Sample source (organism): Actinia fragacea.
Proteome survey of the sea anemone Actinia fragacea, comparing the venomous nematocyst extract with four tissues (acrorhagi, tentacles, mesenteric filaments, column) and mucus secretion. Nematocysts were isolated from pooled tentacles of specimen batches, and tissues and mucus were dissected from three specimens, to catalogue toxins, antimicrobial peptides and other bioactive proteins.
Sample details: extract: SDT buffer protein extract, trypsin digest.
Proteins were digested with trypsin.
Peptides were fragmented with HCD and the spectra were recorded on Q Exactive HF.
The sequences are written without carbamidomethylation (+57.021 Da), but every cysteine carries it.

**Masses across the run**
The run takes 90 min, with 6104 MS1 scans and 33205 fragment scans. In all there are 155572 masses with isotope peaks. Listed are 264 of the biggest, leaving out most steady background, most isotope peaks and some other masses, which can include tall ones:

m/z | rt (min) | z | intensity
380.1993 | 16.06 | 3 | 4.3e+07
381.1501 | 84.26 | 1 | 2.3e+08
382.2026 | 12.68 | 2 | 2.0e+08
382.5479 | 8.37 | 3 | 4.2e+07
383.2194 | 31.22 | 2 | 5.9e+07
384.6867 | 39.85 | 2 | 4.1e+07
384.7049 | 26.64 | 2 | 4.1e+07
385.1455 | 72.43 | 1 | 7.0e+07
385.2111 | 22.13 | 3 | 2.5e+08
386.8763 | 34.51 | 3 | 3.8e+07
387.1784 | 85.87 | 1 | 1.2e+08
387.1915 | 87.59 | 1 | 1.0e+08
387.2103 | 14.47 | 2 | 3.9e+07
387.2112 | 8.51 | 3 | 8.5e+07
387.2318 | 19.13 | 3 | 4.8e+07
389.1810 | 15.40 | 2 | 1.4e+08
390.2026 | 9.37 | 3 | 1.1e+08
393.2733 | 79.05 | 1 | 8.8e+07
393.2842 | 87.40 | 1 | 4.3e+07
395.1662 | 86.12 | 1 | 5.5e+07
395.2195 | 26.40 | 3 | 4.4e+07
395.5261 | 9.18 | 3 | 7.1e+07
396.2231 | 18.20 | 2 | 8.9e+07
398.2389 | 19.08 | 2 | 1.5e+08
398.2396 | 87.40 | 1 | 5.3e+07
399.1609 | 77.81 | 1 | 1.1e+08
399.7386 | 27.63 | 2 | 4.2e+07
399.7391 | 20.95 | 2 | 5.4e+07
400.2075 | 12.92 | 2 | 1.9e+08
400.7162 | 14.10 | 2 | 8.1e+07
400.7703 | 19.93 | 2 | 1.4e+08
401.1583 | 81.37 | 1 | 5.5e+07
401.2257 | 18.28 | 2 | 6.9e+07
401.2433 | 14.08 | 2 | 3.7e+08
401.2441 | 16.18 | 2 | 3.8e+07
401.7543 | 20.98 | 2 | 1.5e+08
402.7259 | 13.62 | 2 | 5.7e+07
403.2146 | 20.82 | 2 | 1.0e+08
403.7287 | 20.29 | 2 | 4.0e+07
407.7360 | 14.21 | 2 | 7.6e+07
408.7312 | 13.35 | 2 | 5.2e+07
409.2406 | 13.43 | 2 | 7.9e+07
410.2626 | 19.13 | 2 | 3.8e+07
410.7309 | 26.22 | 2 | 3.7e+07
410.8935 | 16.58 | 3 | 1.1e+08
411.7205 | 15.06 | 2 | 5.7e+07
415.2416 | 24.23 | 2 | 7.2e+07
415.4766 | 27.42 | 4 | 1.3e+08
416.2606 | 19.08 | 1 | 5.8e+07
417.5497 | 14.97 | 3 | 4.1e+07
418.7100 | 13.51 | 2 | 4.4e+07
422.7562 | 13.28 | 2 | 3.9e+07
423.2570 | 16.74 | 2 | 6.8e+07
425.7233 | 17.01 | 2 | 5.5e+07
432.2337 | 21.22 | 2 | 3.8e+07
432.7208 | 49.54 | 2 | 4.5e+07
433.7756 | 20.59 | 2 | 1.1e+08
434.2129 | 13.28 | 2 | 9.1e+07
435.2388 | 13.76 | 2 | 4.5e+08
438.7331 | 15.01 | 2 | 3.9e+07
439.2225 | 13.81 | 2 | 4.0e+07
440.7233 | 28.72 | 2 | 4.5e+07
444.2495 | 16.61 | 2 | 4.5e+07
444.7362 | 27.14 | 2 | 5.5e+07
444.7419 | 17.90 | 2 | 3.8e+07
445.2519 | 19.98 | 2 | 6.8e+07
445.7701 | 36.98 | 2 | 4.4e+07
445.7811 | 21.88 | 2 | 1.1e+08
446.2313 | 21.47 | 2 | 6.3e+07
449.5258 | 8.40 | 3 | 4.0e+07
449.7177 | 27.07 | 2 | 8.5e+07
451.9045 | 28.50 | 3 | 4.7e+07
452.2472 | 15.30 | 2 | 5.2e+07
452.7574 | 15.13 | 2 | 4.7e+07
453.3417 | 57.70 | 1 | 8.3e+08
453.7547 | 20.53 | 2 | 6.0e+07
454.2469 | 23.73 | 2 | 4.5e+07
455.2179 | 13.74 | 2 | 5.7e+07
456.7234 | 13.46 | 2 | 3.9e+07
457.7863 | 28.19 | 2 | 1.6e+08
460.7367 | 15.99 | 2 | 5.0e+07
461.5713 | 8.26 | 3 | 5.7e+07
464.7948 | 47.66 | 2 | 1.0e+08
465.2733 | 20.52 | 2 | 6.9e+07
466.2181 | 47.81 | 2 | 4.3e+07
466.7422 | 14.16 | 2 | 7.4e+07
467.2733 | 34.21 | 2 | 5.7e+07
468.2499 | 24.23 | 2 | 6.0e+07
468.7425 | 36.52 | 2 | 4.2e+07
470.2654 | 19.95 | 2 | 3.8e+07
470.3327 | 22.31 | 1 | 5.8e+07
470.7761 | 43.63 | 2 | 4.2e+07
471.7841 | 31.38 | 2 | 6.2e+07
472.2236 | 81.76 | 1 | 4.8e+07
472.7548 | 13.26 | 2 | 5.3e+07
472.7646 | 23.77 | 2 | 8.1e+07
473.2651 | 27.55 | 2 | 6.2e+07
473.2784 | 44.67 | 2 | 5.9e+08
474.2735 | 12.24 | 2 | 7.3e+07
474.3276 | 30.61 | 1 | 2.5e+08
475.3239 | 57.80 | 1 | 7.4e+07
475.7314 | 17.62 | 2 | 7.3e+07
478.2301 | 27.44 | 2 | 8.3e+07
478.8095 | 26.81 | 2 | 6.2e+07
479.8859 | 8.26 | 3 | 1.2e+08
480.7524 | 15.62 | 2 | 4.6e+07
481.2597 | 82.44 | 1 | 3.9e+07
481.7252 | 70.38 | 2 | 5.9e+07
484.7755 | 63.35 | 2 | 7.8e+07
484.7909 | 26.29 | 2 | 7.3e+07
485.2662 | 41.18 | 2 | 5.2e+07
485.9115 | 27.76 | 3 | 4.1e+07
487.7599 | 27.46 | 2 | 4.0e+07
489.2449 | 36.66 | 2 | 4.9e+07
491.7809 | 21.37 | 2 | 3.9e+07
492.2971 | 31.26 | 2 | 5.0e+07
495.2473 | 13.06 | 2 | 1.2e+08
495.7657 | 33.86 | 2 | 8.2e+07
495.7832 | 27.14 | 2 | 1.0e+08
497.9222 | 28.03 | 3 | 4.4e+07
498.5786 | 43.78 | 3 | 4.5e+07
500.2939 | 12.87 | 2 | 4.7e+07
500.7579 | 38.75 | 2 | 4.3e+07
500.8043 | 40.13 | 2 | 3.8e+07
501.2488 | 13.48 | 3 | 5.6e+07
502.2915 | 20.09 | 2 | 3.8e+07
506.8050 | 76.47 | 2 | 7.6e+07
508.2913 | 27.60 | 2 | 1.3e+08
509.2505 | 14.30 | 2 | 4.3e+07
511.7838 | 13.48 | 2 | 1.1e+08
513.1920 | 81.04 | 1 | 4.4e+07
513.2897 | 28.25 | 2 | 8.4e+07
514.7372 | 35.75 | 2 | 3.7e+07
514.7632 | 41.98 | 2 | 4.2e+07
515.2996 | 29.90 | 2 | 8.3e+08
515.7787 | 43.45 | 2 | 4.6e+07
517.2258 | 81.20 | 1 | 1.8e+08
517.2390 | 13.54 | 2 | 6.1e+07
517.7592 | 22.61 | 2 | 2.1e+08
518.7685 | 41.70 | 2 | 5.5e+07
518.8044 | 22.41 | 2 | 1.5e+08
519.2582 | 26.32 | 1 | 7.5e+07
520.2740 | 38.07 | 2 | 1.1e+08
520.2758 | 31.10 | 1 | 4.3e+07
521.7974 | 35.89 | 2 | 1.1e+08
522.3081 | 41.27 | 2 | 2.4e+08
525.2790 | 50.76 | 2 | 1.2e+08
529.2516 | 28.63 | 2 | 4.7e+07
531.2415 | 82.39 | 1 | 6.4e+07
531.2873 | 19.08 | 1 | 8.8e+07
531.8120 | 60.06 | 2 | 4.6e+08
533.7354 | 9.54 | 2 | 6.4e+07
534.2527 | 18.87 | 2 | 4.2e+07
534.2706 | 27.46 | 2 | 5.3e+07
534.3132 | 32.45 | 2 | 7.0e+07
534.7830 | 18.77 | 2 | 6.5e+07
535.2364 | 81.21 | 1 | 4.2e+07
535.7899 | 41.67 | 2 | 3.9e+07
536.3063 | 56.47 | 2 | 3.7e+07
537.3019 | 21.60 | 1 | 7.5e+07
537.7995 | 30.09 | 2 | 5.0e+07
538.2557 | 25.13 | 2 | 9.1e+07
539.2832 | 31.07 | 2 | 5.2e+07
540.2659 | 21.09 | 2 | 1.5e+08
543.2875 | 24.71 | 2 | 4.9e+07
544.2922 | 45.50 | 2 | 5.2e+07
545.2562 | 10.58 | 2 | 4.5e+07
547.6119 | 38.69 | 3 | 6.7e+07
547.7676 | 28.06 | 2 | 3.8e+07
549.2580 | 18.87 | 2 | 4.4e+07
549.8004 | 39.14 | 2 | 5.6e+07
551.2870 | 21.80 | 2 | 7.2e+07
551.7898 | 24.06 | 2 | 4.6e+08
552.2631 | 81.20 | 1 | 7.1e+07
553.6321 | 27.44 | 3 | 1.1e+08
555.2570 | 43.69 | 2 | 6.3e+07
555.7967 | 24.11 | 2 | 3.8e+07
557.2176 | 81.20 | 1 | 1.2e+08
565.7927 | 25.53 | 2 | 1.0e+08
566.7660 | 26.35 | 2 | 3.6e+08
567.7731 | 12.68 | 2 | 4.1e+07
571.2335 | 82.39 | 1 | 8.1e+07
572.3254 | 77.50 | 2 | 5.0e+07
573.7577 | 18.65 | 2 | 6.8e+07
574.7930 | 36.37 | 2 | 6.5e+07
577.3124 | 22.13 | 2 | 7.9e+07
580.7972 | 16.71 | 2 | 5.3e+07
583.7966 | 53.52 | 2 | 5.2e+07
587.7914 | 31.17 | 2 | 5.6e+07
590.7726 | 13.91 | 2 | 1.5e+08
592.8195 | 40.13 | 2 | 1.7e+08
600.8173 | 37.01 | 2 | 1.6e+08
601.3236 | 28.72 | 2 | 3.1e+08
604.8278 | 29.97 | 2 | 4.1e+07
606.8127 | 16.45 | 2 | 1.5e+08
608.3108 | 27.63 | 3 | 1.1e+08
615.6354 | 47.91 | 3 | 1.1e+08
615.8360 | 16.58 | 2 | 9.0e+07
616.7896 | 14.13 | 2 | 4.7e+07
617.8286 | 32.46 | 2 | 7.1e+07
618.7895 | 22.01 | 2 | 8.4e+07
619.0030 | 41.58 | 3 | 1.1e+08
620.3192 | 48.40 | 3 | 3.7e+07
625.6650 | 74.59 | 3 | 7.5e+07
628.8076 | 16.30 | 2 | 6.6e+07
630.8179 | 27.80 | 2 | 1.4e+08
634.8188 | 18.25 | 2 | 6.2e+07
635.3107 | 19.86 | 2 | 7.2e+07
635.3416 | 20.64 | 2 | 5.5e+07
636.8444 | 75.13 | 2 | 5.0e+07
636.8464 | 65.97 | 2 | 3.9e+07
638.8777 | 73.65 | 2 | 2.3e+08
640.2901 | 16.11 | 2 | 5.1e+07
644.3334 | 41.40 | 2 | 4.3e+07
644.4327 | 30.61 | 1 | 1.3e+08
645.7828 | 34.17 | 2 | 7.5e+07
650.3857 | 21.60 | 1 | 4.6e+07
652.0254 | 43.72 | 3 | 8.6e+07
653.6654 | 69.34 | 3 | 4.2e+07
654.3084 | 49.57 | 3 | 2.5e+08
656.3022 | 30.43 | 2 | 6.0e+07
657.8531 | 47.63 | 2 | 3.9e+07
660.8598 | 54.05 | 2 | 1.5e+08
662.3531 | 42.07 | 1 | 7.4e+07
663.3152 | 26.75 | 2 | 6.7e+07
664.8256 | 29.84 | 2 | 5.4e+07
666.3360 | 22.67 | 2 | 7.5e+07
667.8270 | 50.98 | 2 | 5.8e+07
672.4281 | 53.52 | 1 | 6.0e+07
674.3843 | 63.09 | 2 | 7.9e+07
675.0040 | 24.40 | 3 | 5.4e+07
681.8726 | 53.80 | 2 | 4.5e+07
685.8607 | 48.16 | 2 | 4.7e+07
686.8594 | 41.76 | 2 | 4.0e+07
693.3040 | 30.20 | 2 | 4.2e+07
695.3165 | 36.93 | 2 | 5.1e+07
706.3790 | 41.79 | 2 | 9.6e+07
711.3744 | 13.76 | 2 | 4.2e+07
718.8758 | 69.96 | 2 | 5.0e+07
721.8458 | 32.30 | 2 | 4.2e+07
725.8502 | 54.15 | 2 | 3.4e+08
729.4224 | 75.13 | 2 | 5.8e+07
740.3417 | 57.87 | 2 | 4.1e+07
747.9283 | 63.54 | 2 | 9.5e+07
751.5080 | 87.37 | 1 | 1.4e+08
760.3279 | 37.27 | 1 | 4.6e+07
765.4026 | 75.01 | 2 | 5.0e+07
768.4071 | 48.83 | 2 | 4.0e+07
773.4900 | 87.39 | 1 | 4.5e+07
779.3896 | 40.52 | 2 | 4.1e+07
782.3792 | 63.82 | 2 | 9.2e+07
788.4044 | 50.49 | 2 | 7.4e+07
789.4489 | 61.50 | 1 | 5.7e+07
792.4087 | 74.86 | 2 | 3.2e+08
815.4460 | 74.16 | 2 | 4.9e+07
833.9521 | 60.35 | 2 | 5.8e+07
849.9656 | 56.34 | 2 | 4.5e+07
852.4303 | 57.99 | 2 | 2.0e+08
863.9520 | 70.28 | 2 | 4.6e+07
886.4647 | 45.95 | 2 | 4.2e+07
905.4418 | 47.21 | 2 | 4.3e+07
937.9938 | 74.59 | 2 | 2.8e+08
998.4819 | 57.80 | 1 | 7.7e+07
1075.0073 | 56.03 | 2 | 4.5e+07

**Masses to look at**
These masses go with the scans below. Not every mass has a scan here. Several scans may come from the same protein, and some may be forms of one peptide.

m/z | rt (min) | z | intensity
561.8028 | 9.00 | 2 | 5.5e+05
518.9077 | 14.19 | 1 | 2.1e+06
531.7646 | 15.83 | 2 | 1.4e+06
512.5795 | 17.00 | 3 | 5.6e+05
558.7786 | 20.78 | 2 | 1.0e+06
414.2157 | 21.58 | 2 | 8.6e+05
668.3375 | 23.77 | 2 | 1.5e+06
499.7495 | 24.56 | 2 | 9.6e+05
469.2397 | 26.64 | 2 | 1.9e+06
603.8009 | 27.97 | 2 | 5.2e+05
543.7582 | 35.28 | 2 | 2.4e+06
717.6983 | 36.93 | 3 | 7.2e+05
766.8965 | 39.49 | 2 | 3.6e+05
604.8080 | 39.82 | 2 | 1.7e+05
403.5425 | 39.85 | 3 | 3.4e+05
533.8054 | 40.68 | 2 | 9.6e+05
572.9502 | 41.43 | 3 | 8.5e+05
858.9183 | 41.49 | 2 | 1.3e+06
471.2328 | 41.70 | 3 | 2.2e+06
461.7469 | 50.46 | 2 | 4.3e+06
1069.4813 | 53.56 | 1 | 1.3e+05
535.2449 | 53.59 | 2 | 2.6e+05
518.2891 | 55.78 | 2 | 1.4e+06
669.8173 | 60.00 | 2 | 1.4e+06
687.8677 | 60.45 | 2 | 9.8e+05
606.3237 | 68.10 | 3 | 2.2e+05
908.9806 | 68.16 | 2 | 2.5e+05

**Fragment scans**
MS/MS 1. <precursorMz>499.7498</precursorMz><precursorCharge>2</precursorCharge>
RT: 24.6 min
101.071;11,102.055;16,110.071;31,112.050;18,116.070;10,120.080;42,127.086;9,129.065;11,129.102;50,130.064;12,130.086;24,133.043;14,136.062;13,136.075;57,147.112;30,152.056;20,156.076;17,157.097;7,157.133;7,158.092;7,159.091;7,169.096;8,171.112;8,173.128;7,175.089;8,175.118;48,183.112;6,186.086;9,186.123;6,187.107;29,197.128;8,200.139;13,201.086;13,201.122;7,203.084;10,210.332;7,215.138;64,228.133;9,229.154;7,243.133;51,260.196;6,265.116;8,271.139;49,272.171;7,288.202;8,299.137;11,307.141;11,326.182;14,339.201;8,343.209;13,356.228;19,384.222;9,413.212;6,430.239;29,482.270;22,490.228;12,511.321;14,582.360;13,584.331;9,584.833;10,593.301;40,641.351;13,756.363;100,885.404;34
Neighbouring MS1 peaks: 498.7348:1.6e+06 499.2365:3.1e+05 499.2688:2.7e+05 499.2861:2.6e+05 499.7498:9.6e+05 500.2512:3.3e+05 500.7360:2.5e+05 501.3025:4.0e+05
Peptide: IEYYSPAR
Probability: 0.99
Other contenders: none
Source protein: Coadhesin-like (LOC116295811, A0A6P8I3W4, Actinia tenebrosa)
Assignments: 102.055: immonium E | 136.075: immonium Y | 158.092: y1-NH3 | 175.118: y1 | 215.138: a2 | 243.133: b2 | 326.182: y3-NH3 | 343.209: y3 | 413.212: y4-NH3 | 430.239: y4 | 593.301: y5 | 756.363: y6 | 885.404: y7

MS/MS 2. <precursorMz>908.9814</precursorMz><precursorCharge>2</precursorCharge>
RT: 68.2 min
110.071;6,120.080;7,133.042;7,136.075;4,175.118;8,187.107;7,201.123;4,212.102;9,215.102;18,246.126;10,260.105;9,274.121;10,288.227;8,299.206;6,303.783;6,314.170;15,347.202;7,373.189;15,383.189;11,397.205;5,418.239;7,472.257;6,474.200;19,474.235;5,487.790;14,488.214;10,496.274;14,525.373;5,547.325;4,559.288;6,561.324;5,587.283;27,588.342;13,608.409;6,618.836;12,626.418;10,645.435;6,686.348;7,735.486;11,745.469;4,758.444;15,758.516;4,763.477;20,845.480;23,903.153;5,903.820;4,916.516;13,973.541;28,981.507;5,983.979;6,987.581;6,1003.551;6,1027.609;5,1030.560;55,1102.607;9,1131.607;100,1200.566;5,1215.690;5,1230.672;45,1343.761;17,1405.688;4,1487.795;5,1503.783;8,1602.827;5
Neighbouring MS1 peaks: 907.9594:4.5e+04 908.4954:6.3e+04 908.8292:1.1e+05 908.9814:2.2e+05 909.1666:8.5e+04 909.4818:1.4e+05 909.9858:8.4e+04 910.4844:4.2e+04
Peptide: DVVCLVTGGASGLGLATAR
Probability: 0.99
Other contenders: none
Source protein: 3-hydroxyacyl-CoA dehydrogenase type-2 (LOC116304315, A0A6P8IUN6, Actinia tenebrosa)
Assignments: 133.042: immonium C(cam) | 175.118: y1 | 187.107: a2 | 201.123: internal VT | 215.102: b2 | 246.126: internal CL-CO | 260.105: internal VC | 274.121: internal CL | 314.170: b3 | 347.202: y3 | 373.189: internal VCL | 418.239: y4 | 472.257: internal VVCL | 474.200: b4 | 474.235: internal CLVT | 559.288: a5 | 587.283: b5 | 588.342: y6 | 686.348: b6 | 758.444: y8 | 845.480: y9 | 916.516: y10 | 973.541: y11 | 1030.560: y12 | 1131.607: y13 | 1230.672: y14 | 1343.761: y15 | 1503.783: y16

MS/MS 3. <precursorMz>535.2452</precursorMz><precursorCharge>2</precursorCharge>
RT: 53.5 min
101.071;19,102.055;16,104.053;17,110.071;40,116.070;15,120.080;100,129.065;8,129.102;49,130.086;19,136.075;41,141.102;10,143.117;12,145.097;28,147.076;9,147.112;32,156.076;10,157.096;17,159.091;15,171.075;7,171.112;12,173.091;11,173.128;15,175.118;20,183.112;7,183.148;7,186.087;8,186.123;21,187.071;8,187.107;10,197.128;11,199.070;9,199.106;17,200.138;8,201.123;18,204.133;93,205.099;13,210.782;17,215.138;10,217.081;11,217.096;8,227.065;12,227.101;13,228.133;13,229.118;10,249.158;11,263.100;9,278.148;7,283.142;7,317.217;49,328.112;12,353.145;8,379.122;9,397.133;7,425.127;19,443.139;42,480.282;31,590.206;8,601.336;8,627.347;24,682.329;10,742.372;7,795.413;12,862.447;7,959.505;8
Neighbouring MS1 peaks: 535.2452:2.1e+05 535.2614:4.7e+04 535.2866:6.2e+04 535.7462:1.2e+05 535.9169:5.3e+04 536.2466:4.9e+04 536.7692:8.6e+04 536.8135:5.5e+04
Peptide: (-17.03)-QDTDFYLGK
Probability: 0.99
Other contenders: none
Source protein: Large ribosomal subunit protein eL33 (LOC116289970, A0A6P8HJL8, Actinia tenebrosa)
Assignments: 101.071: immonium Q | 120.080: immonium F | 129.102: y1-H2O | 130.086: y1-NH3 | 136.075: immonium Y | 143.117: internal LG-CO | 147.112: y1 | 171.112: internal LG | 186.123: y2-H2O | 187.107: y2-NH3 | 199.070: a2 | 204.133: y2 | 217.081: internal DT | 227.065: b2 | 263.100: internal DF | 317.217: y3 | 328.112: b3 | 425.127: b4-H2O | 443.139: b4 | 480.282: y4 | 590.206: b5 | 627.347: y5 | 742.372: y6

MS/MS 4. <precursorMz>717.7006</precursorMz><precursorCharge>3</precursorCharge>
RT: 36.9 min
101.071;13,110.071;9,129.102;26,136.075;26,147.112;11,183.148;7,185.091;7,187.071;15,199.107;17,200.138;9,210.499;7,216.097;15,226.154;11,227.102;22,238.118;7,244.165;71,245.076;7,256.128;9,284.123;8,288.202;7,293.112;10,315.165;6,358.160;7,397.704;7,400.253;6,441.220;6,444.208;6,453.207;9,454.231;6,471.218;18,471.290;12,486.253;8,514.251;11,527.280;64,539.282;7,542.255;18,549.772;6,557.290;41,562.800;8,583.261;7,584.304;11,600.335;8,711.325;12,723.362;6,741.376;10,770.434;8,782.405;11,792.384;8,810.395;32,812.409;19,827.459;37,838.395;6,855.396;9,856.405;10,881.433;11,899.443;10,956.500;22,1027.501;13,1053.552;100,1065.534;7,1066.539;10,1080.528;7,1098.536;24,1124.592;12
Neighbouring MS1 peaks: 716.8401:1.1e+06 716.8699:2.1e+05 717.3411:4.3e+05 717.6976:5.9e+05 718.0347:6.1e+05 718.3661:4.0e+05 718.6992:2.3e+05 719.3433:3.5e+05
Peptide: none found

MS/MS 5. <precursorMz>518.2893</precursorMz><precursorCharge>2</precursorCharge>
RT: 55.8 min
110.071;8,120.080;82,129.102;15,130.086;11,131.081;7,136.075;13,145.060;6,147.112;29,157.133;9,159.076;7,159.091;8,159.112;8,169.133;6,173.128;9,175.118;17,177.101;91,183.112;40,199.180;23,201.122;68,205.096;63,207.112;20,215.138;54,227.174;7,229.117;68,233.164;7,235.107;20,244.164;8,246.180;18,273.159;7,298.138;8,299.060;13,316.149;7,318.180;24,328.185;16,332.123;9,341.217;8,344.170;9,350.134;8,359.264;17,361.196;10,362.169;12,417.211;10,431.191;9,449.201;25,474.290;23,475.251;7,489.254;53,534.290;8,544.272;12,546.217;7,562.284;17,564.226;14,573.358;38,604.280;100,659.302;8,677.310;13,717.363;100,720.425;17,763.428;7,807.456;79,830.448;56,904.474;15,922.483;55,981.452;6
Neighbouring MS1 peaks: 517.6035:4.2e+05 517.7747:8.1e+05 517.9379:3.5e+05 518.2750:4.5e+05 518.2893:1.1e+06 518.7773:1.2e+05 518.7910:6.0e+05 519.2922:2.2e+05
Peptide: LDSFVDLVK
Probability: 0.99
Other contenders: none
Source protein: Coadhesin-like (LOC116295811, A0A6P8I3W4, Actinia tenebrosa)
Assignments: 120.080: immonium F | 129.102: y1-H2O | 130.086: y1-NH3 | 147.112: y1 | 201.122: a2 | 229.117: b2 | 246.180: y2 | 298.138: b3-H2O | 316.149: b3 | 328.185: internal VDL | 332.123: internal DSF-H2O | 350.134: internal DSF | 359.264: y3 | 362.169: internal FVD | 449.201: internal DSFV | 474.290: y4 | 475.251: internal FVDL | 534.290: a5 | 544.272: b5-H2O | 562.284: b5 | 573.358: y5 | 659.302: b6-H2O | 677.310: b6 | 720.425: y6 | 807.456: y7 | 904.474: y8-H2O | 922.483: y8

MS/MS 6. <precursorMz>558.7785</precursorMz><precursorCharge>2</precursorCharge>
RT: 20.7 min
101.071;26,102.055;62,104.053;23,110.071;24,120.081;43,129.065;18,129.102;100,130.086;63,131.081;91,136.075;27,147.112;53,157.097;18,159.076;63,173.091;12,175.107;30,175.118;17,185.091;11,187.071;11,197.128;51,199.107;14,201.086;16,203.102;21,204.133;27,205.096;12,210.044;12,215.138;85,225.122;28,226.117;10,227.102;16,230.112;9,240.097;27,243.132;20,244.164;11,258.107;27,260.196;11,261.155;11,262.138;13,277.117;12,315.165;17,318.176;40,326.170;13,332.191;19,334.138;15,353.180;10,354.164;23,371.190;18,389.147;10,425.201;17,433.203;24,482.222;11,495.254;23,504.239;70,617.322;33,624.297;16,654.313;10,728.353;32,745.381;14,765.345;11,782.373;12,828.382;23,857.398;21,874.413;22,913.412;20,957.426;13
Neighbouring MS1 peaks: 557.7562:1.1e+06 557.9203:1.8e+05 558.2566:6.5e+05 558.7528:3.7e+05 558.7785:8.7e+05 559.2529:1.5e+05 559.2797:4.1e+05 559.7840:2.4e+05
Peptide: ELEQIADGNK
Probability: 0.99
Other contenders: none
Source protein: Coadhesin-like (LOC116295811, A0A6P8I3W4, Actinia tenebrosa)
Assignments: 101.071: immonium Q | 102.055: a1 | 129.102: y1-H2O | 130.086: y1-NH3 | 147.112: y1 | 215.138: a2 | 225.122: b2-H2O | 243.132: b2 | 261.155: y2 | 318.176: y3 | 353.180: internal LEQ-H2O | 354.164: b3-H2O | 371.190: internal LEQ | 433.203: y4 | 482.222: b4-H2O | 504.239: y5 | 617.322: y6 | 728.353: y7-NH3 | 745.381: y7 | 857.398: y8-NH3

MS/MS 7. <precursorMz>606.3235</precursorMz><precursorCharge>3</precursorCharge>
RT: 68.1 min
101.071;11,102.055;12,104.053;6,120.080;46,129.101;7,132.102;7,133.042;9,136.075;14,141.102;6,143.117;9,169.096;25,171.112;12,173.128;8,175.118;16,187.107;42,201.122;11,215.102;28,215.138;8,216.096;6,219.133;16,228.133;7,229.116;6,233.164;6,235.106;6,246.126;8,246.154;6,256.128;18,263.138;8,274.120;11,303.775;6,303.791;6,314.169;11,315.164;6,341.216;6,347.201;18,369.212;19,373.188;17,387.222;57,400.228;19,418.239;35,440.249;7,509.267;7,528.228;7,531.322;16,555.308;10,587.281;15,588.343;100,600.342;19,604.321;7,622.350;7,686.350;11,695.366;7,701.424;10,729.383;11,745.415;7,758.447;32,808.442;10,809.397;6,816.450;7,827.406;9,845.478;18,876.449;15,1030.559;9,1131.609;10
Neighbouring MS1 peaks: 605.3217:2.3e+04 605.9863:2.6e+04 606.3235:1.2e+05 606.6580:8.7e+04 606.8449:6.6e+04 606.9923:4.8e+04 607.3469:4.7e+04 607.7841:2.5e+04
The same neutral mass as scan 2, at another charge and at about the same time. Shared peaks include that scan's y1, y3, y4, y6, y8, y9, y12 and y13.
Peptide: DVVCLVTGGASGLGLATAR
Probability: 0.99
Other contenders: none
Source protein: 3-hydroxyacyl-CoA dehydrogenase type-2 (LOC116304315, A0A6P8IUN6, Actinia tenebrosa)
Assignments: 133.042: immonium C(cam) | 143.117: internal GL-CO | 171.112: internal GL | 173.128: internal VT-CO | 175.118: y1 | 187.107: a2 | 201.122: internal VT | 215.102: b2 | 216.096: internal TGG | 228.133: internal GLG | 246.126: internal CL-CO | 246.154: y2 | 274.120: internal CL | 314.169: b3 | 315.164: internal VTGG | 341.216: internal GLGL | 347.201: y3 | 373.188: internal VCL | 400.228: y4-H2O | 418.239: y4 | 531.322: y5 | 587.281: b5 | 588.343: y6 | 686.350: b6 | 701.424: y7 | 758.447: y8 | 845.478: y9 | 1030.559: y12 | 1131.609: y13

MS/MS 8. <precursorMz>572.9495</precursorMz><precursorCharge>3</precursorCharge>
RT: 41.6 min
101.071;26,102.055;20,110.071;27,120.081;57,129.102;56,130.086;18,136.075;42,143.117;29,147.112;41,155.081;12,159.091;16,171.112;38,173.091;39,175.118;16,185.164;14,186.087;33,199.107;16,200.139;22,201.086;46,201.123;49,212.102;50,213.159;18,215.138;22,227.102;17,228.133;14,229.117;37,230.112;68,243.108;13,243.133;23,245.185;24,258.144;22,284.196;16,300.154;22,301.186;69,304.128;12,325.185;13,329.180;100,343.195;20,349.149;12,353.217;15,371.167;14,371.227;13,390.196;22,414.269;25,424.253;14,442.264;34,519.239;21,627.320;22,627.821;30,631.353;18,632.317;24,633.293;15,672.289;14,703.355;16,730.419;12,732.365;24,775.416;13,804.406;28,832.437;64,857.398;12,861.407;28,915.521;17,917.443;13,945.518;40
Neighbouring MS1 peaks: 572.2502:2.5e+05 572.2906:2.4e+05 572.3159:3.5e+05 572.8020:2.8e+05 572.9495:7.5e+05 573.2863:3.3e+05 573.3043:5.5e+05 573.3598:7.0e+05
Peptide: NQQVDSLQTAIENEK
Probability: 0.90
Other contenders: none
Source protein: ATP synthase subunit b (LOC116289909, A0A6P8HAR8, Actinia tenebrosa)
Assignments: 101.071: immonium Q | 102.055: immonium E | 129.102: y1-H2O | 130.086: y1-NH3 | 147.112: y1 | 243.108: b2 | 258.144: y2-H2O | 371.167: b3 | 390.196: y3 | 519.239: y4 | 632.317: y5 | 672.289: b6 | 703.355: y6 | 804.406: y7

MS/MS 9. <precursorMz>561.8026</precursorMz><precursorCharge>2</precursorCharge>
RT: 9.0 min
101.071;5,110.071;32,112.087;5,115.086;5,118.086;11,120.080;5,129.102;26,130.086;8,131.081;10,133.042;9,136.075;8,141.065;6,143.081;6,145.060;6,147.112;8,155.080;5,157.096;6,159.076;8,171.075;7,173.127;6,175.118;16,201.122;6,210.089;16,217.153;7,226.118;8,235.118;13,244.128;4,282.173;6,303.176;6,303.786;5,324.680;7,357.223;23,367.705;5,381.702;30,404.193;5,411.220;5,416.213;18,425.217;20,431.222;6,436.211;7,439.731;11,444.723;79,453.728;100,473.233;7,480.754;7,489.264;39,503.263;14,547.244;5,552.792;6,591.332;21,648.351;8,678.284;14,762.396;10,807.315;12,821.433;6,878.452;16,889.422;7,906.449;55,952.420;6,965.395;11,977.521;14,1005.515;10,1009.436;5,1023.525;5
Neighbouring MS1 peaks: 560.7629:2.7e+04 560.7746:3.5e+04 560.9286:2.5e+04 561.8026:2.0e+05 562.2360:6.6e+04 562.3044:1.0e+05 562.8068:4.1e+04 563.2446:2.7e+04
Peptide: VTRPHGNSGVV
Probability: 0.99
Other contenders: none
Source protein: Large ribosomal subunit protein eL33 (LOC116289970, A0A6P8HJL8, Actinia tenebrosa)
Assignments: 110.071: immonium H | 112.087: immonium R-NH3 | 118.086: y1 | 129.102: internal GV-CO | 145.060: internal SG | 157.096: internal GV | 173.127: a2 | 201.122: b2 | 217.153: y2 | 226.118: internal SGV-H2O | 235.118: internal PH | 244.128: internal SGV | 324.680: b6²⁺ | 357.223: b3 | 381.702: b7²⁺ | 416.213: b8-H2O²⁺ | 425.217: b8²⁺ | 444.723: b9-H2O²⁺ | 453.728: b9²⁺ | 503.263: b10²⁺ | 552.792: prec-H2O²⁺ | 591.332: b5 | 648.351: b6 | 762.396: b7 | 878.452: a9 | 889.422: b9-NH3 | 906.449: b9 | 977.521: a10 | 1005.515: b10 | 1023.525: y10

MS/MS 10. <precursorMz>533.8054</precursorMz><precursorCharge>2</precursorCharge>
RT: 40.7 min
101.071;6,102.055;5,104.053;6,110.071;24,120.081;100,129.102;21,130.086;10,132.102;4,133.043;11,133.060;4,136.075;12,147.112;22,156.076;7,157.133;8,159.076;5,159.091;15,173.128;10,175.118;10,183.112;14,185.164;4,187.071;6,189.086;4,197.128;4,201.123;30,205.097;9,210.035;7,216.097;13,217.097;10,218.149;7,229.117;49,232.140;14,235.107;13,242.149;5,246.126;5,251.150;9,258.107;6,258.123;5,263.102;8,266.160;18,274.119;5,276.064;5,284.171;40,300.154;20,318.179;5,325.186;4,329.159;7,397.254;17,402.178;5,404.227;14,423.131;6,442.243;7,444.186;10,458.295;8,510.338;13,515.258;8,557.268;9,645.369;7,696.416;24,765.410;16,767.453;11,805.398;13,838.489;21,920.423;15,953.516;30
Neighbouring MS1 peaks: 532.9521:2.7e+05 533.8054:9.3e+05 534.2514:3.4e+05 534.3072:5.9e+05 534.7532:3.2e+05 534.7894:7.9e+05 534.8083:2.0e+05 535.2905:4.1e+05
Peptide: IDAAWIIHK
Probability: 0.99
Other contenders: none
Source protein: Uncharacterized protein LOC116300603 (LOC116300603, A0A6P8ICM1, Actinia tenebrosa)
Assignments: 110.071: immonium H | 129.102: y1-H2O | 130.086: y1-NH3 | 147.112: y1 | 159.091: immonium W | 201.123: a2 | 229.117: b2 | 258.107: internal DAA | 266.160: y2-H2O | 284.171: y2 | 300.154: b3 | 329.159: internal AAW | 397.254: y3 | 442.243: internal AAWI | 444.186: internal DAAW | 510.338: y4 | 557.268: b5 | 696.416: y5 | 767.453: y6 | 838.489: y7 | 953.516: y8

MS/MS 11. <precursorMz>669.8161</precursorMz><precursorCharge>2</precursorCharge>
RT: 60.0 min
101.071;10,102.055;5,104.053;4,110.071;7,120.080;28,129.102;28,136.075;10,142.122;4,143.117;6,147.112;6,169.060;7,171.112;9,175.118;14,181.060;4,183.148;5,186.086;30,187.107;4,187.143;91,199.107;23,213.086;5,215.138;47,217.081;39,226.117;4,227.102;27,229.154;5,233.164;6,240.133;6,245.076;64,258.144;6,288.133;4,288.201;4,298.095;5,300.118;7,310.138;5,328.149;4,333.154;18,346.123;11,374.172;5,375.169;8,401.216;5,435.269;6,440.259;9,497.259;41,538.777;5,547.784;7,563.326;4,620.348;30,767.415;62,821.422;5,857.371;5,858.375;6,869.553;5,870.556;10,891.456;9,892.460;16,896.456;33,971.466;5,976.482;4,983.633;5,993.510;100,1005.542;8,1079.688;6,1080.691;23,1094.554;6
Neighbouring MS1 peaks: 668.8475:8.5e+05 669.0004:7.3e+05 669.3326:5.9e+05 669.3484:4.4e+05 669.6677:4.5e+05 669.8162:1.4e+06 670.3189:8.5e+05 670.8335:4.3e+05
Peptide: DETPEFGQFLR
Probability: 0.99
Other contenders: none
Source protein: ATP synthase subunit b (LOC116289909, A0A6P8HAR8, Actinia tenebrosa)
Assignments: 101.071: immonium Q | 102.055: immonium E | 120.080: immonium F | 171.112: internal TP-CO | 175.118: y1 | 186.086: internal GQ | 199.107: internal TP | 217.081: a2 | 227.102: internal PE | 245.076: b2 | 288.201: y2 | 310.138: internal ETP-H2O | 328.149: internal ETP | 333.154: internal FGQ | 346.123: b3 | 374.172: internal PEF | 435.269: y3 | 497.259: y8²⁺ | 538.777: y9-H2O²⁺ | 547.784: y9²⁺ | 563.326: y4 | 620.348: y5 | 767.415: y6 | 896.456: y7 | 976.482: y8-NH3 | 993.510: y8 | 1094.554: y9

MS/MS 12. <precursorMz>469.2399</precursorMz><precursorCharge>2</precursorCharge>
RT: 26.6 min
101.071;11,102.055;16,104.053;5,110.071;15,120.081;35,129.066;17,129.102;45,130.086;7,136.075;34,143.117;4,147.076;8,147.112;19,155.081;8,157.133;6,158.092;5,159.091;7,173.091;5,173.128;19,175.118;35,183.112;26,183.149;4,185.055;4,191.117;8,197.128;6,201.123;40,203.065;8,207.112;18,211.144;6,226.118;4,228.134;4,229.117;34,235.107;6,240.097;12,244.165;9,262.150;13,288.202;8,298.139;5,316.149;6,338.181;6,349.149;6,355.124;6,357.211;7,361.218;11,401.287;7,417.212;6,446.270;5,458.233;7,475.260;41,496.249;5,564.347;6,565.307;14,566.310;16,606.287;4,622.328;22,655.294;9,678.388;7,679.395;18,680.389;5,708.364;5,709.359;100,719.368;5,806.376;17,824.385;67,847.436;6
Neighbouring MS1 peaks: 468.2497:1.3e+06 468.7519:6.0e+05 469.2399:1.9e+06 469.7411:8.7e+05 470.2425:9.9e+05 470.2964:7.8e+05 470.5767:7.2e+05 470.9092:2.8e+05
Peptide: LDSFNVSR
Probability: 0.99
Other contenders: none
Source protein: ATP synthase subunit b (LOC116289909, A0A6P8HAR8, Actinia tenebrosa)
Assignments: 120.081: immonium F | 158.092: y1-NH3 | 175.118: y1 | 185.055: internal DS-H2O | 201.123: a2 | 203.065: internal DS | 207.112: internal SF-CO | 229.117: b2 | 235.107: internal SF | 262.150: y2 | 298.139: b3-H2O | 316.149: b3 | 349.149: internal SFN | 361.218: y3 | 458.233: y4-NH3 | 475.260: y4 | 622.328: y5 | 709.359: y6 | 806.376: y7-H2O | 824.385: y7

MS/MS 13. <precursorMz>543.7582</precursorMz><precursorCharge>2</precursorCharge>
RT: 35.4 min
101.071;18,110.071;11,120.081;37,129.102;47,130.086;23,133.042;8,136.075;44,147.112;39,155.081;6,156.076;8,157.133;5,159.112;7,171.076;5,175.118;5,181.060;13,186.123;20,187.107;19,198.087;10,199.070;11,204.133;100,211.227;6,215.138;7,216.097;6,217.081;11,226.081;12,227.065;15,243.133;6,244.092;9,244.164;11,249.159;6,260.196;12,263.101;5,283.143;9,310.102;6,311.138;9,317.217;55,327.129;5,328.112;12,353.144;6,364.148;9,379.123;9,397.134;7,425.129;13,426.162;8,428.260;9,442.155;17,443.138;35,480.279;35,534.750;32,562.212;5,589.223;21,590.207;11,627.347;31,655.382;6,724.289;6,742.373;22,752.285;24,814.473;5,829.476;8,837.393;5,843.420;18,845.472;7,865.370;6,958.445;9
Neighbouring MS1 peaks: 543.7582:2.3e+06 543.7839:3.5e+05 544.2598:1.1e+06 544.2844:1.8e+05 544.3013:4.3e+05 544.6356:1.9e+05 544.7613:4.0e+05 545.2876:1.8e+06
Relative to scan 3, this peptide measures about 17.03 Da heavier. Recurring here: scan 3's y1, y2, y3, y4, y5 and y6. Shifted by that mass: scan 3's b2 to 244.092.
Peptide: QDTDFYLGK
Probability: 0.99
Other contenders: none
Source protein: Large ribosomal subunit protein eL33 (LOC116289970, A0A6P8HJL8, Actinia tenebrosa)
Assignments: 101.071: a1 | 120.081: immonium F | 129.102: y1-H2O | 130.086: y1-NH3 | 136.075: immonium Y | 147.112: y1 | 186.123: y2-H2O | 187.107: y2-NH3 | 199.070: internal DT-H2O | 204.133: y2 | 216.097: a2 | 217.081: internal DT | 226.081: b2-H2O | 227.065: b2-NH3 | 244.092: b2 | 263.101: internal DF | 283.143: internal FY-CO | 311.138: internal FY | 317.217: y3 | 327.129: b3-H2O | 328.112: b3-NH3 | 364.148: internal TDF | 426.162: internal DFY | 442.155: b4-H2O | 443.138: b4-NH3 | 480.279: y4 | 534.750: prec-H2O²⁺ | 589.223: b5-H2O | 590.207: b5-NH3 | 627.347: y5 | 742.373: y6 | 752.285: b6-H2O | 843.420: y7 | 865.370: b7-H2O | 958.445: y8

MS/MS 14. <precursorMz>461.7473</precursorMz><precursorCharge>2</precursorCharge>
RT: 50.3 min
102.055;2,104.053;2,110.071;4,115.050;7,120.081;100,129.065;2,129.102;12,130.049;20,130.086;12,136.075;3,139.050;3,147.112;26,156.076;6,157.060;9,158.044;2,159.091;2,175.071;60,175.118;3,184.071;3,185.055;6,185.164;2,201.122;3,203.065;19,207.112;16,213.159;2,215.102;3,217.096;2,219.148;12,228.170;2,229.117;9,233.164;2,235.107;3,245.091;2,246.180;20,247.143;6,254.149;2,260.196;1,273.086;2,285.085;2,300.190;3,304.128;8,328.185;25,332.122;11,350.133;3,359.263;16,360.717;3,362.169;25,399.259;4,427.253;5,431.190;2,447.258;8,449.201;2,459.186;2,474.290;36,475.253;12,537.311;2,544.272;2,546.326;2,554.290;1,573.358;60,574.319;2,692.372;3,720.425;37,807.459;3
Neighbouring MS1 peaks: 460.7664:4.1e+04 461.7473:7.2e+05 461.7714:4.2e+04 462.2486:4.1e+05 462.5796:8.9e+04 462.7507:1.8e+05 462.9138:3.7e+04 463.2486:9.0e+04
Compared with scan 5, the neutral mass is about 113.08 Da lighter. The peaks in common include that scan's y1, y2, y3, y4, y5, y6 and y7. Shifted by that mass: that scan's b3 to 203.065 (b2 here), b5 to 449.201 (b4 here).
Peptide: DSFVDLVK
Probability: 0.99
Other contenders: none
Source protein: Coadhesin-like (LOC116295811, A0A6P8I3W4, Actinia tenebrosa)
Assignments: 120.081: immonium F | 129.102: y1-H2O | 130.086: y1-NH3 | 147.112: y1 | 175.071: a2 | 185.055: b2-H2O | 185.164: internal LV-CO | 201.122: internal DL-CO | 203.065: b2 | 207.112: internal SF-CO | 213.159: internal LV | 215.102: internal VD | 217.096: internal SF-H2O | 219.148: internal FV-CO | 228.170: y2-H2O | 229.117: internal DL | 235.107: internal SF | 246.180: y2 | 247.143: internal FV | 328.185: internal VDL | 332.122: b3-H2O | 350.133: b3 | 359.263: y3 | 360.717: y6²⁺ | 362.169: internal FVD | 427.253: internal VDLV | 431.190: b4-H2O | 449.201: b4 | 474.290: y4 | 475.253: internal FVDL | 573.358: y5 | 720.425: y6 | 807.459: y7

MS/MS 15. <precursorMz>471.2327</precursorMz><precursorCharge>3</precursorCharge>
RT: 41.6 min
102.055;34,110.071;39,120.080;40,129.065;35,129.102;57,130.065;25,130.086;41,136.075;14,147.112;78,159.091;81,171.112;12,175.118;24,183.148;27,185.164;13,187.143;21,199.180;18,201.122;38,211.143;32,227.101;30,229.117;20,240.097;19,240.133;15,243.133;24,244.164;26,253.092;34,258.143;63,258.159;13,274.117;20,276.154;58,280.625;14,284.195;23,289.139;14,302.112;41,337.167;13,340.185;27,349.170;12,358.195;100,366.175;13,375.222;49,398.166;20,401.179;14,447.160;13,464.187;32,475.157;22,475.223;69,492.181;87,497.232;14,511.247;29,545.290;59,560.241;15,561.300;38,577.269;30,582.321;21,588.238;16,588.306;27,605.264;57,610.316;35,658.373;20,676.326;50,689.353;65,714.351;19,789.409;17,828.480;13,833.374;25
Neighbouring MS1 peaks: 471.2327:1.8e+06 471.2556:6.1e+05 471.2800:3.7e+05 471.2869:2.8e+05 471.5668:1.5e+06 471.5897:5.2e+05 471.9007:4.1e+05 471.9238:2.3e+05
Peptide: EQDHIIDWVEK
Probability: 0.99
Other contenders: none
Source protein: ATP synthase subunit b (LOC116289909, A0A6P8HAR8, Actinia tenebrosa)
Assignments: 102.055: a1 | 110.071: immonium H | 129.102: y1-H2O | 130.086: y1-NH3 | 147.112: y1 | 159.091: immonium W | 201.122: internal ID-CO | 229.117: internal ID | 240.097: b2-H2O | 253.092: internal DH | 258.143: y2-H2O | 274.117: internal DW-CO | 276.154: y2 | 302.112: internal DW | 358.195: y3-NH3 | 366.175: internal DHI | 375.222: y3 | 401.179: internal DWV | 492.181: b4-H2O | 561.300: y4 | 605.264: b5-H2O | 676.326: y5 | 789.409: y6 | 833.374: b7-H2O

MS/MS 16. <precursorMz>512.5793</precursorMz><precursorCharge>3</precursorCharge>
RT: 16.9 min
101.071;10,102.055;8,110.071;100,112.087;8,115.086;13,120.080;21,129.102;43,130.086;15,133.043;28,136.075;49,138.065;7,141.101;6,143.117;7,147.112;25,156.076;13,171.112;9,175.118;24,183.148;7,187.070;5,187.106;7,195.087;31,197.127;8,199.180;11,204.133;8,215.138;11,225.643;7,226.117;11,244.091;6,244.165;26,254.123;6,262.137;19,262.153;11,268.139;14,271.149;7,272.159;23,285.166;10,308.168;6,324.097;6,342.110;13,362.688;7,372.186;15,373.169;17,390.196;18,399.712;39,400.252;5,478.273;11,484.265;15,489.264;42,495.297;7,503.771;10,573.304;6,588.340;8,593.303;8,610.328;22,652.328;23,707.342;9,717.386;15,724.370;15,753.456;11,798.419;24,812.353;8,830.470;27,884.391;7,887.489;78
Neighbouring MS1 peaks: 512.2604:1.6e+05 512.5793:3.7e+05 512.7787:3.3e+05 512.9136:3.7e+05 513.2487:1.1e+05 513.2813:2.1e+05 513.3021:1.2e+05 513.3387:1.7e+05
Peptide: QRPIDNCYVQDK
Probability: 0.99
Other contenders: none
Source protein: Uncharacterized protein LOC116300603 (LOC116300603, A0A6P8ICM1, Actinia tenebrosa)
Assignments: 101.071: a1 | 112.087: immonium R-NH3 | 129.102: y1-H2O | 130.086: y1-NH3 | 133.043: immonium C(cam) | 136.075: immonium Y | 147.112: y1 | 262.137: y2 | 268.139: b2-NH3 | 285.166: b2 | 362.688: b6²⁺ | 372.186: y3-H2O | 373.169: y3-NH3 | 390.196: y3 | 478.273: b4-NH3 | 489.264: y4 | 495.297: b4 | 593.303: b5-NH3 | 610.328: b5 | 652.328: y5 | 707.342: b6-NH3 | 724.370: b6 | 812.353: y6 | 884.391: b7

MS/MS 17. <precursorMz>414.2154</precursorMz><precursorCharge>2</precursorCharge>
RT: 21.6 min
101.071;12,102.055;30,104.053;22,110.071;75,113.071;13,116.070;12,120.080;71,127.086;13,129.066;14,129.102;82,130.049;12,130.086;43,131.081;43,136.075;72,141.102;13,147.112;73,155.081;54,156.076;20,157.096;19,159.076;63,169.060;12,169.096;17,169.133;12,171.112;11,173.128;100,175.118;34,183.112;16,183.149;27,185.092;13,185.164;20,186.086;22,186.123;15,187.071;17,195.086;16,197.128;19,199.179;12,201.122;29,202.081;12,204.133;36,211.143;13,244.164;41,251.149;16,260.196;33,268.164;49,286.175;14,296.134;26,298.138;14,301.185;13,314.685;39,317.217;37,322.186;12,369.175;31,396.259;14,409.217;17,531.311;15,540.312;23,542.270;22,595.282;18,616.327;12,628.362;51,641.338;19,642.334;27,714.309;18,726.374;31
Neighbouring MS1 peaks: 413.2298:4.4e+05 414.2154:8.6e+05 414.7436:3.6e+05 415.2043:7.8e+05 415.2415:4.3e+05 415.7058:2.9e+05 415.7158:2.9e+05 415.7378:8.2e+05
Peptide: TGETGHLL
Probability: 0.45
Other contenders: GPSGEVGPK (prob. 0.05)
Source protein: ATP synthase subunit b (LOC116289909, A0A6P8HAR8, Actinia tenebrosa), if the peptide is right
Assignments for the first candidate: 102.055: immonium E | 110.071: immonium H | 131.081: a2 | 159.076: b2 | 540.312: y5 | 726.374: y7

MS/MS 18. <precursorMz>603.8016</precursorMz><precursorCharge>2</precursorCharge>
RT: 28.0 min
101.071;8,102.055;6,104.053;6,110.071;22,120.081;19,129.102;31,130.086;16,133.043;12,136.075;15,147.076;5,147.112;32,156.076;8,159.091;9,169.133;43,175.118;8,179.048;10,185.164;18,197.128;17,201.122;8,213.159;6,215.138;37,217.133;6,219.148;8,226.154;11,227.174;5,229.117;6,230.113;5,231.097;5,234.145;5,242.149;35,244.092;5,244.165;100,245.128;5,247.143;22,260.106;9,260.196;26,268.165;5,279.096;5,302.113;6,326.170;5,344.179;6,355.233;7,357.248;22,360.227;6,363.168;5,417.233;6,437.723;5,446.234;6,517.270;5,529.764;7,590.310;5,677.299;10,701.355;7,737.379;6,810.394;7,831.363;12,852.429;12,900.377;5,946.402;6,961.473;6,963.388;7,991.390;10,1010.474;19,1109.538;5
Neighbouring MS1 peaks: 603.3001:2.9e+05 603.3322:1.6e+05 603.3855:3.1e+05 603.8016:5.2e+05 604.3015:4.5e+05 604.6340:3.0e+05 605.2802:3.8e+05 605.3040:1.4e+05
Peptide: PVAEALDNYSK
Probability: 0.95
Other contenders: none
Source protein: ATP synthase subunit b (LOC116289909, A0A6P8HAR8, Actinia tenebrosa)
Assignments: 102.055: immonium E | 129.102: y1-H2O | 130.086: y1-NH3 | 136.075: immonium Y | 147.112: y1 | 169.133: a2 | 197.128: b2 | 234.145: y2 | 268.165: b3 | 810.394: b8 | 1010.474: y9 | 1109.538: y10
Apparently also in the isolation window: FPSHFTNDLK, charge 2, m/z 603.30; its peaks: 245.128: b2 | 260.196: y2 | 590.310: y5 | 737.379: y6 | 946.402: b8 | 961.473: y8

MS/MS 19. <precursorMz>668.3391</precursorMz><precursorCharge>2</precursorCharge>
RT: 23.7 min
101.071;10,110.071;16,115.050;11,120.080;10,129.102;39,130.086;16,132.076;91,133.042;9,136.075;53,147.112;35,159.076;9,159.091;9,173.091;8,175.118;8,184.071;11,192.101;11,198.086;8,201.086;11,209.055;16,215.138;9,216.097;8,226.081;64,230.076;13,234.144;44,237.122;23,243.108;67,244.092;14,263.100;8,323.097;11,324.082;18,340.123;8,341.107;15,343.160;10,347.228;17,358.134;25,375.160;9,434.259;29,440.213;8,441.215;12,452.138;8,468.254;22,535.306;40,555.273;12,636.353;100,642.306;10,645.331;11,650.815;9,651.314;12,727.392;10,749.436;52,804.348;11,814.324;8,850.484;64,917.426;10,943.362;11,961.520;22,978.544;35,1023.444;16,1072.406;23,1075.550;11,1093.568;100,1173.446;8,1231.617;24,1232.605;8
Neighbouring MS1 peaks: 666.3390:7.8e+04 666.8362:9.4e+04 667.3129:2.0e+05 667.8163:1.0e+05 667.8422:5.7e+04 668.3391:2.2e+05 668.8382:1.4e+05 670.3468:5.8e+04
Peptide: NQDQTITTSLSK
Probability: 0.99
Other contenders: none
Source protein: Uncharacterized protein LOC116300603 (LOC116300603, A0A6P8ICM1, Actinia tenebrosa)
Assignments: 101.071: immonium Q | 129.102: y1-H2O | 130.086: y1-NH3 | 147.112: y1 | 215.138: internal TI | 216.097: internal QD-CO | 226.081: b2-NH3 | 234.144: y2 | 243.108: b2 | 244.092: internal QD | 340.123: b3-H2O | 341.107: b3-NH3 | 347.228: y3 | 358.134: b3 | 434.259: y4 | 535.306: y5 | 636.353: y6 | 749.436: y7 | 850.484: y8 | 961.520: y9-NH3 | 978.544: y9 | 1075.550: y10-H2O | 1093.568: y10

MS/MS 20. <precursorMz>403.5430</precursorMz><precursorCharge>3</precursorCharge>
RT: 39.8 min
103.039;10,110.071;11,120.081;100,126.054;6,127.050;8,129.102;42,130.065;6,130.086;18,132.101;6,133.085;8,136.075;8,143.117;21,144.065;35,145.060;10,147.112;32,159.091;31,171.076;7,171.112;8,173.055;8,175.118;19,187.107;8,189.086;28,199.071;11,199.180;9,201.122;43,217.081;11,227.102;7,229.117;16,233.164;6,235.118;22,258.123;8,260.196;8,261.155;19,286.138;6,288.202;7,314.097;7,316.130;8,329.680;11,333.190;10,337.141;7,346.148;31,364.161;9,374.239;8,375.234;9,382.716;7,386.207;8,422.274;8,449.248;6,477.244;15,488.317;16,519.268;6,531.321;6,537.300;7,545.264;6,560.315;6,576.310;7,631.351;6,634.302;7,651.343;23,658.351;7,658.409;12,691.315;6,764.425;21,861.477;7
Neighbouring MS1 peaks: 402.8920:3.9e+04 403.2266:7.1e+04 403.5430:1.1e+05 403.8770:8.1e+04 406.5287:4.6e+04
Peptide: DTDLLNDFKK
Probability: 0.99
Other contenders: none
Source protein: Uncharacterized protein LOC116294858 (LOC116294858, A0A6P8HT48, Actinia tenebrosa)
Assignments: 120.081: immonium F | 129.102: y1-H2O | 130.086: y1-NH3 | 147.112: y1 | 189.086: a2 | 199.071: b2-H2O | 217.081: b2 | 314.097: b3-H2O | 382.716: y6²⁺ | 422.274: y3 | 537.300: y4 | 651.343: y5 | 764.425: y6

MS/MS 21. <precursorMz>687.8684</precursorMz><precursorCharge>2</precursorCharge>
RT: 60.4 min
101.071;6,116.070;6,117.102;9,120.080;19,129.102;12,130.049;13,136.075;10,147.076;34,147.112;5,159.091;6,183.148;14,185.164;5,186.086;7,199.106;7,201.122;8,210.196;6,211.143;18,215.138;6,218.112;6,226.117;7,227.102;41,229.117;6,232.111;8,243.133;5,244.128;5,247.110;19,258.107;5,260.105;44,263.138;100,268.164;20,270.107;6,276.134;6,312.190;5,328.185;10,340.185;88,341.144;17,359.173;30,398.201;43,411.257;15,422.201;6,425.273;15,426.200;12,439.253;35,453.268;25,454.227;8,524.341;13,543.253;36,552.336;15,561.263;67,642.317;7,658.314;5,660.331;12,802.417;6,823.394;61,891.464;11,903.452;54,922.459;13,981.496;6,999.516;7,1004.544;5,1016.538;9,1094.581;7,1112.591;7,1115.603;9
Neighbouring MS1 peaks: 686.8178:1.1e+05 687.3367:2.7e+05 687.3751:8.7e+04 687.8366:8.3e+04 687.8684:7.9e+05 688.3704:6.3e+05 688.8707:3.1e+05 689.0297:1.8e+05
Peptide: LPEIVPGDKYPF
Probability: 0.99
Other contenders: none
Source protein: Uncharacterized protein LOC116300603 (LOC116300603, A0A6P8ICM1, Actinia tenebrosa)
Assignments: 120.080: immonium F | 136.075: immonium Y | 183.148: a2 | 211.143: b2 | 263.138: y2 | 270.107: internal PGD | 312.190: a3 | 340.185: b3 | 398.201: internal PGDK | 425.273: a4 | 426.200: y3 | 439.253: internal PEIV | 453.268: b4 | 524.341: a5 | 552.336: b5 | 561.263: internal PGDKY | 658.314: internal PGDKYP | 823.394: y7 | 922.459: y8 | 1094.581: b10-H2O | 1112.591: b10

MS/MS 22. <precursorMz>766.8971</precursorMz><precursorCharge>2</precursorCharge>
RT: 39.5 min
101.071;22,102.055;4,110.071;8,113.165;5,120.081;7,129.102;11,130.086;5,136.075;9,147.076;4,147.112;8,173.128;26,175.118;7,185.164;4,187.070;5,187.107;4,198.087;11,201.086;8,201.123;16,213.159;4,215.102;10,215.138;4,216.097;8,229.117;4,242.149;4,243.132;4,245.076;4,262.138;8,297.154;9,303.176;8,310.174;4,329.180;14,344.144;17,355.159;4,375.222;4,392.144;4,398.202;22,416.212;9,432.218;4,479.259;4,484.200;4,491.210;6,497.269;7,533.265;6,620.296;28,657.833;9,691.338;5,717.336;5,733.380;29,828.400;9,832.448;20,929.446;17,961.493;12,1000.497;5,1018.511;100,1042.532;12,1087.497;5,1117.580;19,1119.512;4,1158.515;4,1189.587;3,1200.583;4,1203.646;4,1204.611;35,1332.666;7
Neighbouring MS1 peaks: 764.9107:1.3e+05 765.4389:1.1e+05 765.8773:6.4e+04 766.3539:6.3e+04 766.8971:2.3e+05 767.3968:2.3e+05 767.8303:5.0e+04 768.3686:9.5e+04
Peptide: SIQSVGEVISTEQR
Probability: 0.99
Other contenders: none
Source protein: phenylalanine--tRNA ligase (LOC116287962, A0A6P8HDA5, Actinia tenebrosa)
Assignments: 101.071: immonium Q | 102.055: immonium E | 173.128: a2 | 175.118: y1 | 185.164: internal VI-CO | 187.070: internal GE | 187.107: internal SV | 198.087: internal QS-H2O | 201.123: b2 | 213.159: internal VI | 216.097: internal QS | 229.117: internal EV | 242.149: internal IQ | 303.176: y2 | 329.180: b3 | 398.202: b4-H2O | 416.212: b4 | 432.218: y3 | 497.269: b5-H2O | 533.265: y4 | 620.296: y5 | 657.833: y12-H2O²⁺ | 733.380: y6 | 832.448: y7 | 961.493: y8 | 1000.497: y9-H2O | 1018.511: y9 | 1117.580: y10 | 1204.611: y11 | 1332.666: y12

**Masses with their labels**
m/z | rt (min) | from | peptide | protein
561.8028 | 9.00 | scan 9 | VTRPHGNSGVV | Large ribosomal subunit protein eL33 (A0A6P8HJL8)
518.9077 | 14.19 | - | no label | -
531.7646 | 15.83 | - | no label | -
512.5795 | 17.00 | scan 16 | QRPIDNCYVQDK | Uncharacterized protein LOC116300603 (A0A6P8ICM1)
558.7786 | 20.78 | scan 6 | ELEQIADGNK | Coadhesin-like (A0A6P8I3W4)
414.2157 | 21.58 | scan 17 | TGETGHLL (only a guess) | ATP synthase subunit b (A0A6P8HAR8), if the peptide is right
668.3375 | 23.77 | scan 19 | NQDQTITTSLSK | Uncharacterized protein LOC116300603 (A0A6P8ICM1)
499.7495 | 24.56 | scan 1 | IEYYSPAR | Coadhesin-like (A0A6P8I3W4)
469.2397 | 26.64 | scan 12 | LDSFNVSR | ATP synthase subunit b (A0A6P8HAR8)
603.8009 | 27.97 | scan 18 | PVAEALDNYSK | ATP synthase subunit b (A0A6P8HAR8)
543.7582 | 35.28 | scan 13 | QDTDFYLGK | Large ribosomal subunit protein eL33 (A0A6P8HJL8)
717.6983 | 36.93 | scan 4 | no label | -
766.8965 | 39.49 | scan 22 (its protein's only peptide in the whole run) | SIQSVGEVISTEQR | phenylalanine--tRNA ligase (A0A6P8HDA5) (rests on one peptide)
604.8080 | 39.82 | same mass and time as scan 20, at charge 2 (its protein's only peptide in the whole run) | DTDLLNDFKK | Uncharacterized protein LOC116294858 (A0A6P8HT48) (rests on one peptide)
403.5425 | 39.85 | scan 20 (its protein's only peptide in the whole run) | DTDLLNDFKK | Uncharacterized protein LOC116294858 (A0A6P8HT48) (rests on one peptide)
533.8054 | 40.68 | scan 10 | IDAAWIIHK | Uncharacterized protein LOC116300603 (A0A6P8ICM1)
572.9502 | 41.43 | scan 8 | NQQVDSLQTAIENEK | ATP synthase subunit b (A0A6P8HAR8)
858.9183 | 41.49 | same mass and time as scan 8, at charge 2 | NQQVDSLQTAIENEK | ATP synthase subunit b (A0A6P8HAR8)
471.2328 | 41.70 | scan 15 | EQDHIIDWVEK | ATP synthase subunit b (A0A6P8HAR8)
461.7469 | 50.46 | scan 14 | DSFVDLVK | Coadhesin-like (A0A6P8I3W4)
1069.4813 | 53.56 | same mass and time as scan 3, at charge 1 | (-17.03)-QDTDFYLGK | Large ribosomal subunit protein eL33 (A0A6P8HJL8)
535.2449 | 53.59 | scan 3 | (-17.03)-QDTDFYLGK | Large ribosomal subunit protein eL33 (A0A6P8HJL8)
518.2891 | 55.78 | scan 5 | LDSFVDLVK | Coadhesin-like (A0A6P8I3W4)
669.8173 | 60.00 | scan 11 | DETPEFGQFLR | ATP synthase subunit b (A0A6P8HAR8)
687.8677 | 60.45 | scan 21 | LPEIVPGDKYPF | Uncharacterized protein LOC116300603 (A0A6P8ICM1)
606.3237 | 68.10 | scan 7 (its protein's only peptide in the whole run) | DVVCLVTGGASGLGLATAR | 3-hydroxyacyl-CoA dehydrogenase type-2 (A0A6P8IUN6) (rests on one peptide)
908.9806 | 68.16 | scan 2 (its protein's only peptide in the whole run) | DVVCLVTGGASGLGLATAR | 3-hydroxyacyl-CoA dehydrogenase type-2 (A0A6P8IUN6) (rests on one peptide)

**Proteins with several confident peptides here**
- Scans 1, 5, 6 and 14: 4 peptides of Coadhesin-like (LOC116295811, A0A6P8I3W4, Actinia tenebrosa). These scans cover residues 289-296, 385-394 and 400-408 of its 422 residues.
- Scans 3, 9 and 13: 2 peptides of Large ribosomal subunit protein eL33 (LOC116289970, A0A6P8HJL8, Actinia tenebrosa). These scans cover residues 39-47 and 77-87 of its 113 residues.
- Scans 8, 11, 12, 15 and 18: 5 peptides of ATP synthase subunit b (LOC116289909, A0A6P8HAR8, Actinia tenebrosa). These scans cover residues 42-52, 110-120, 123-145 and 202-212 of its 241 residues. Scan 17 may belong here too.
- Scans 10, 16, 19 and 21: 4 peptides of Uncharacterized protein LOC116300603 (LOC116300603, A0A6P8ICM1, Actinia tenebrosa). These scans cover residues 78-89, 143-151, 184-195 and 222-233 of its 293 residues.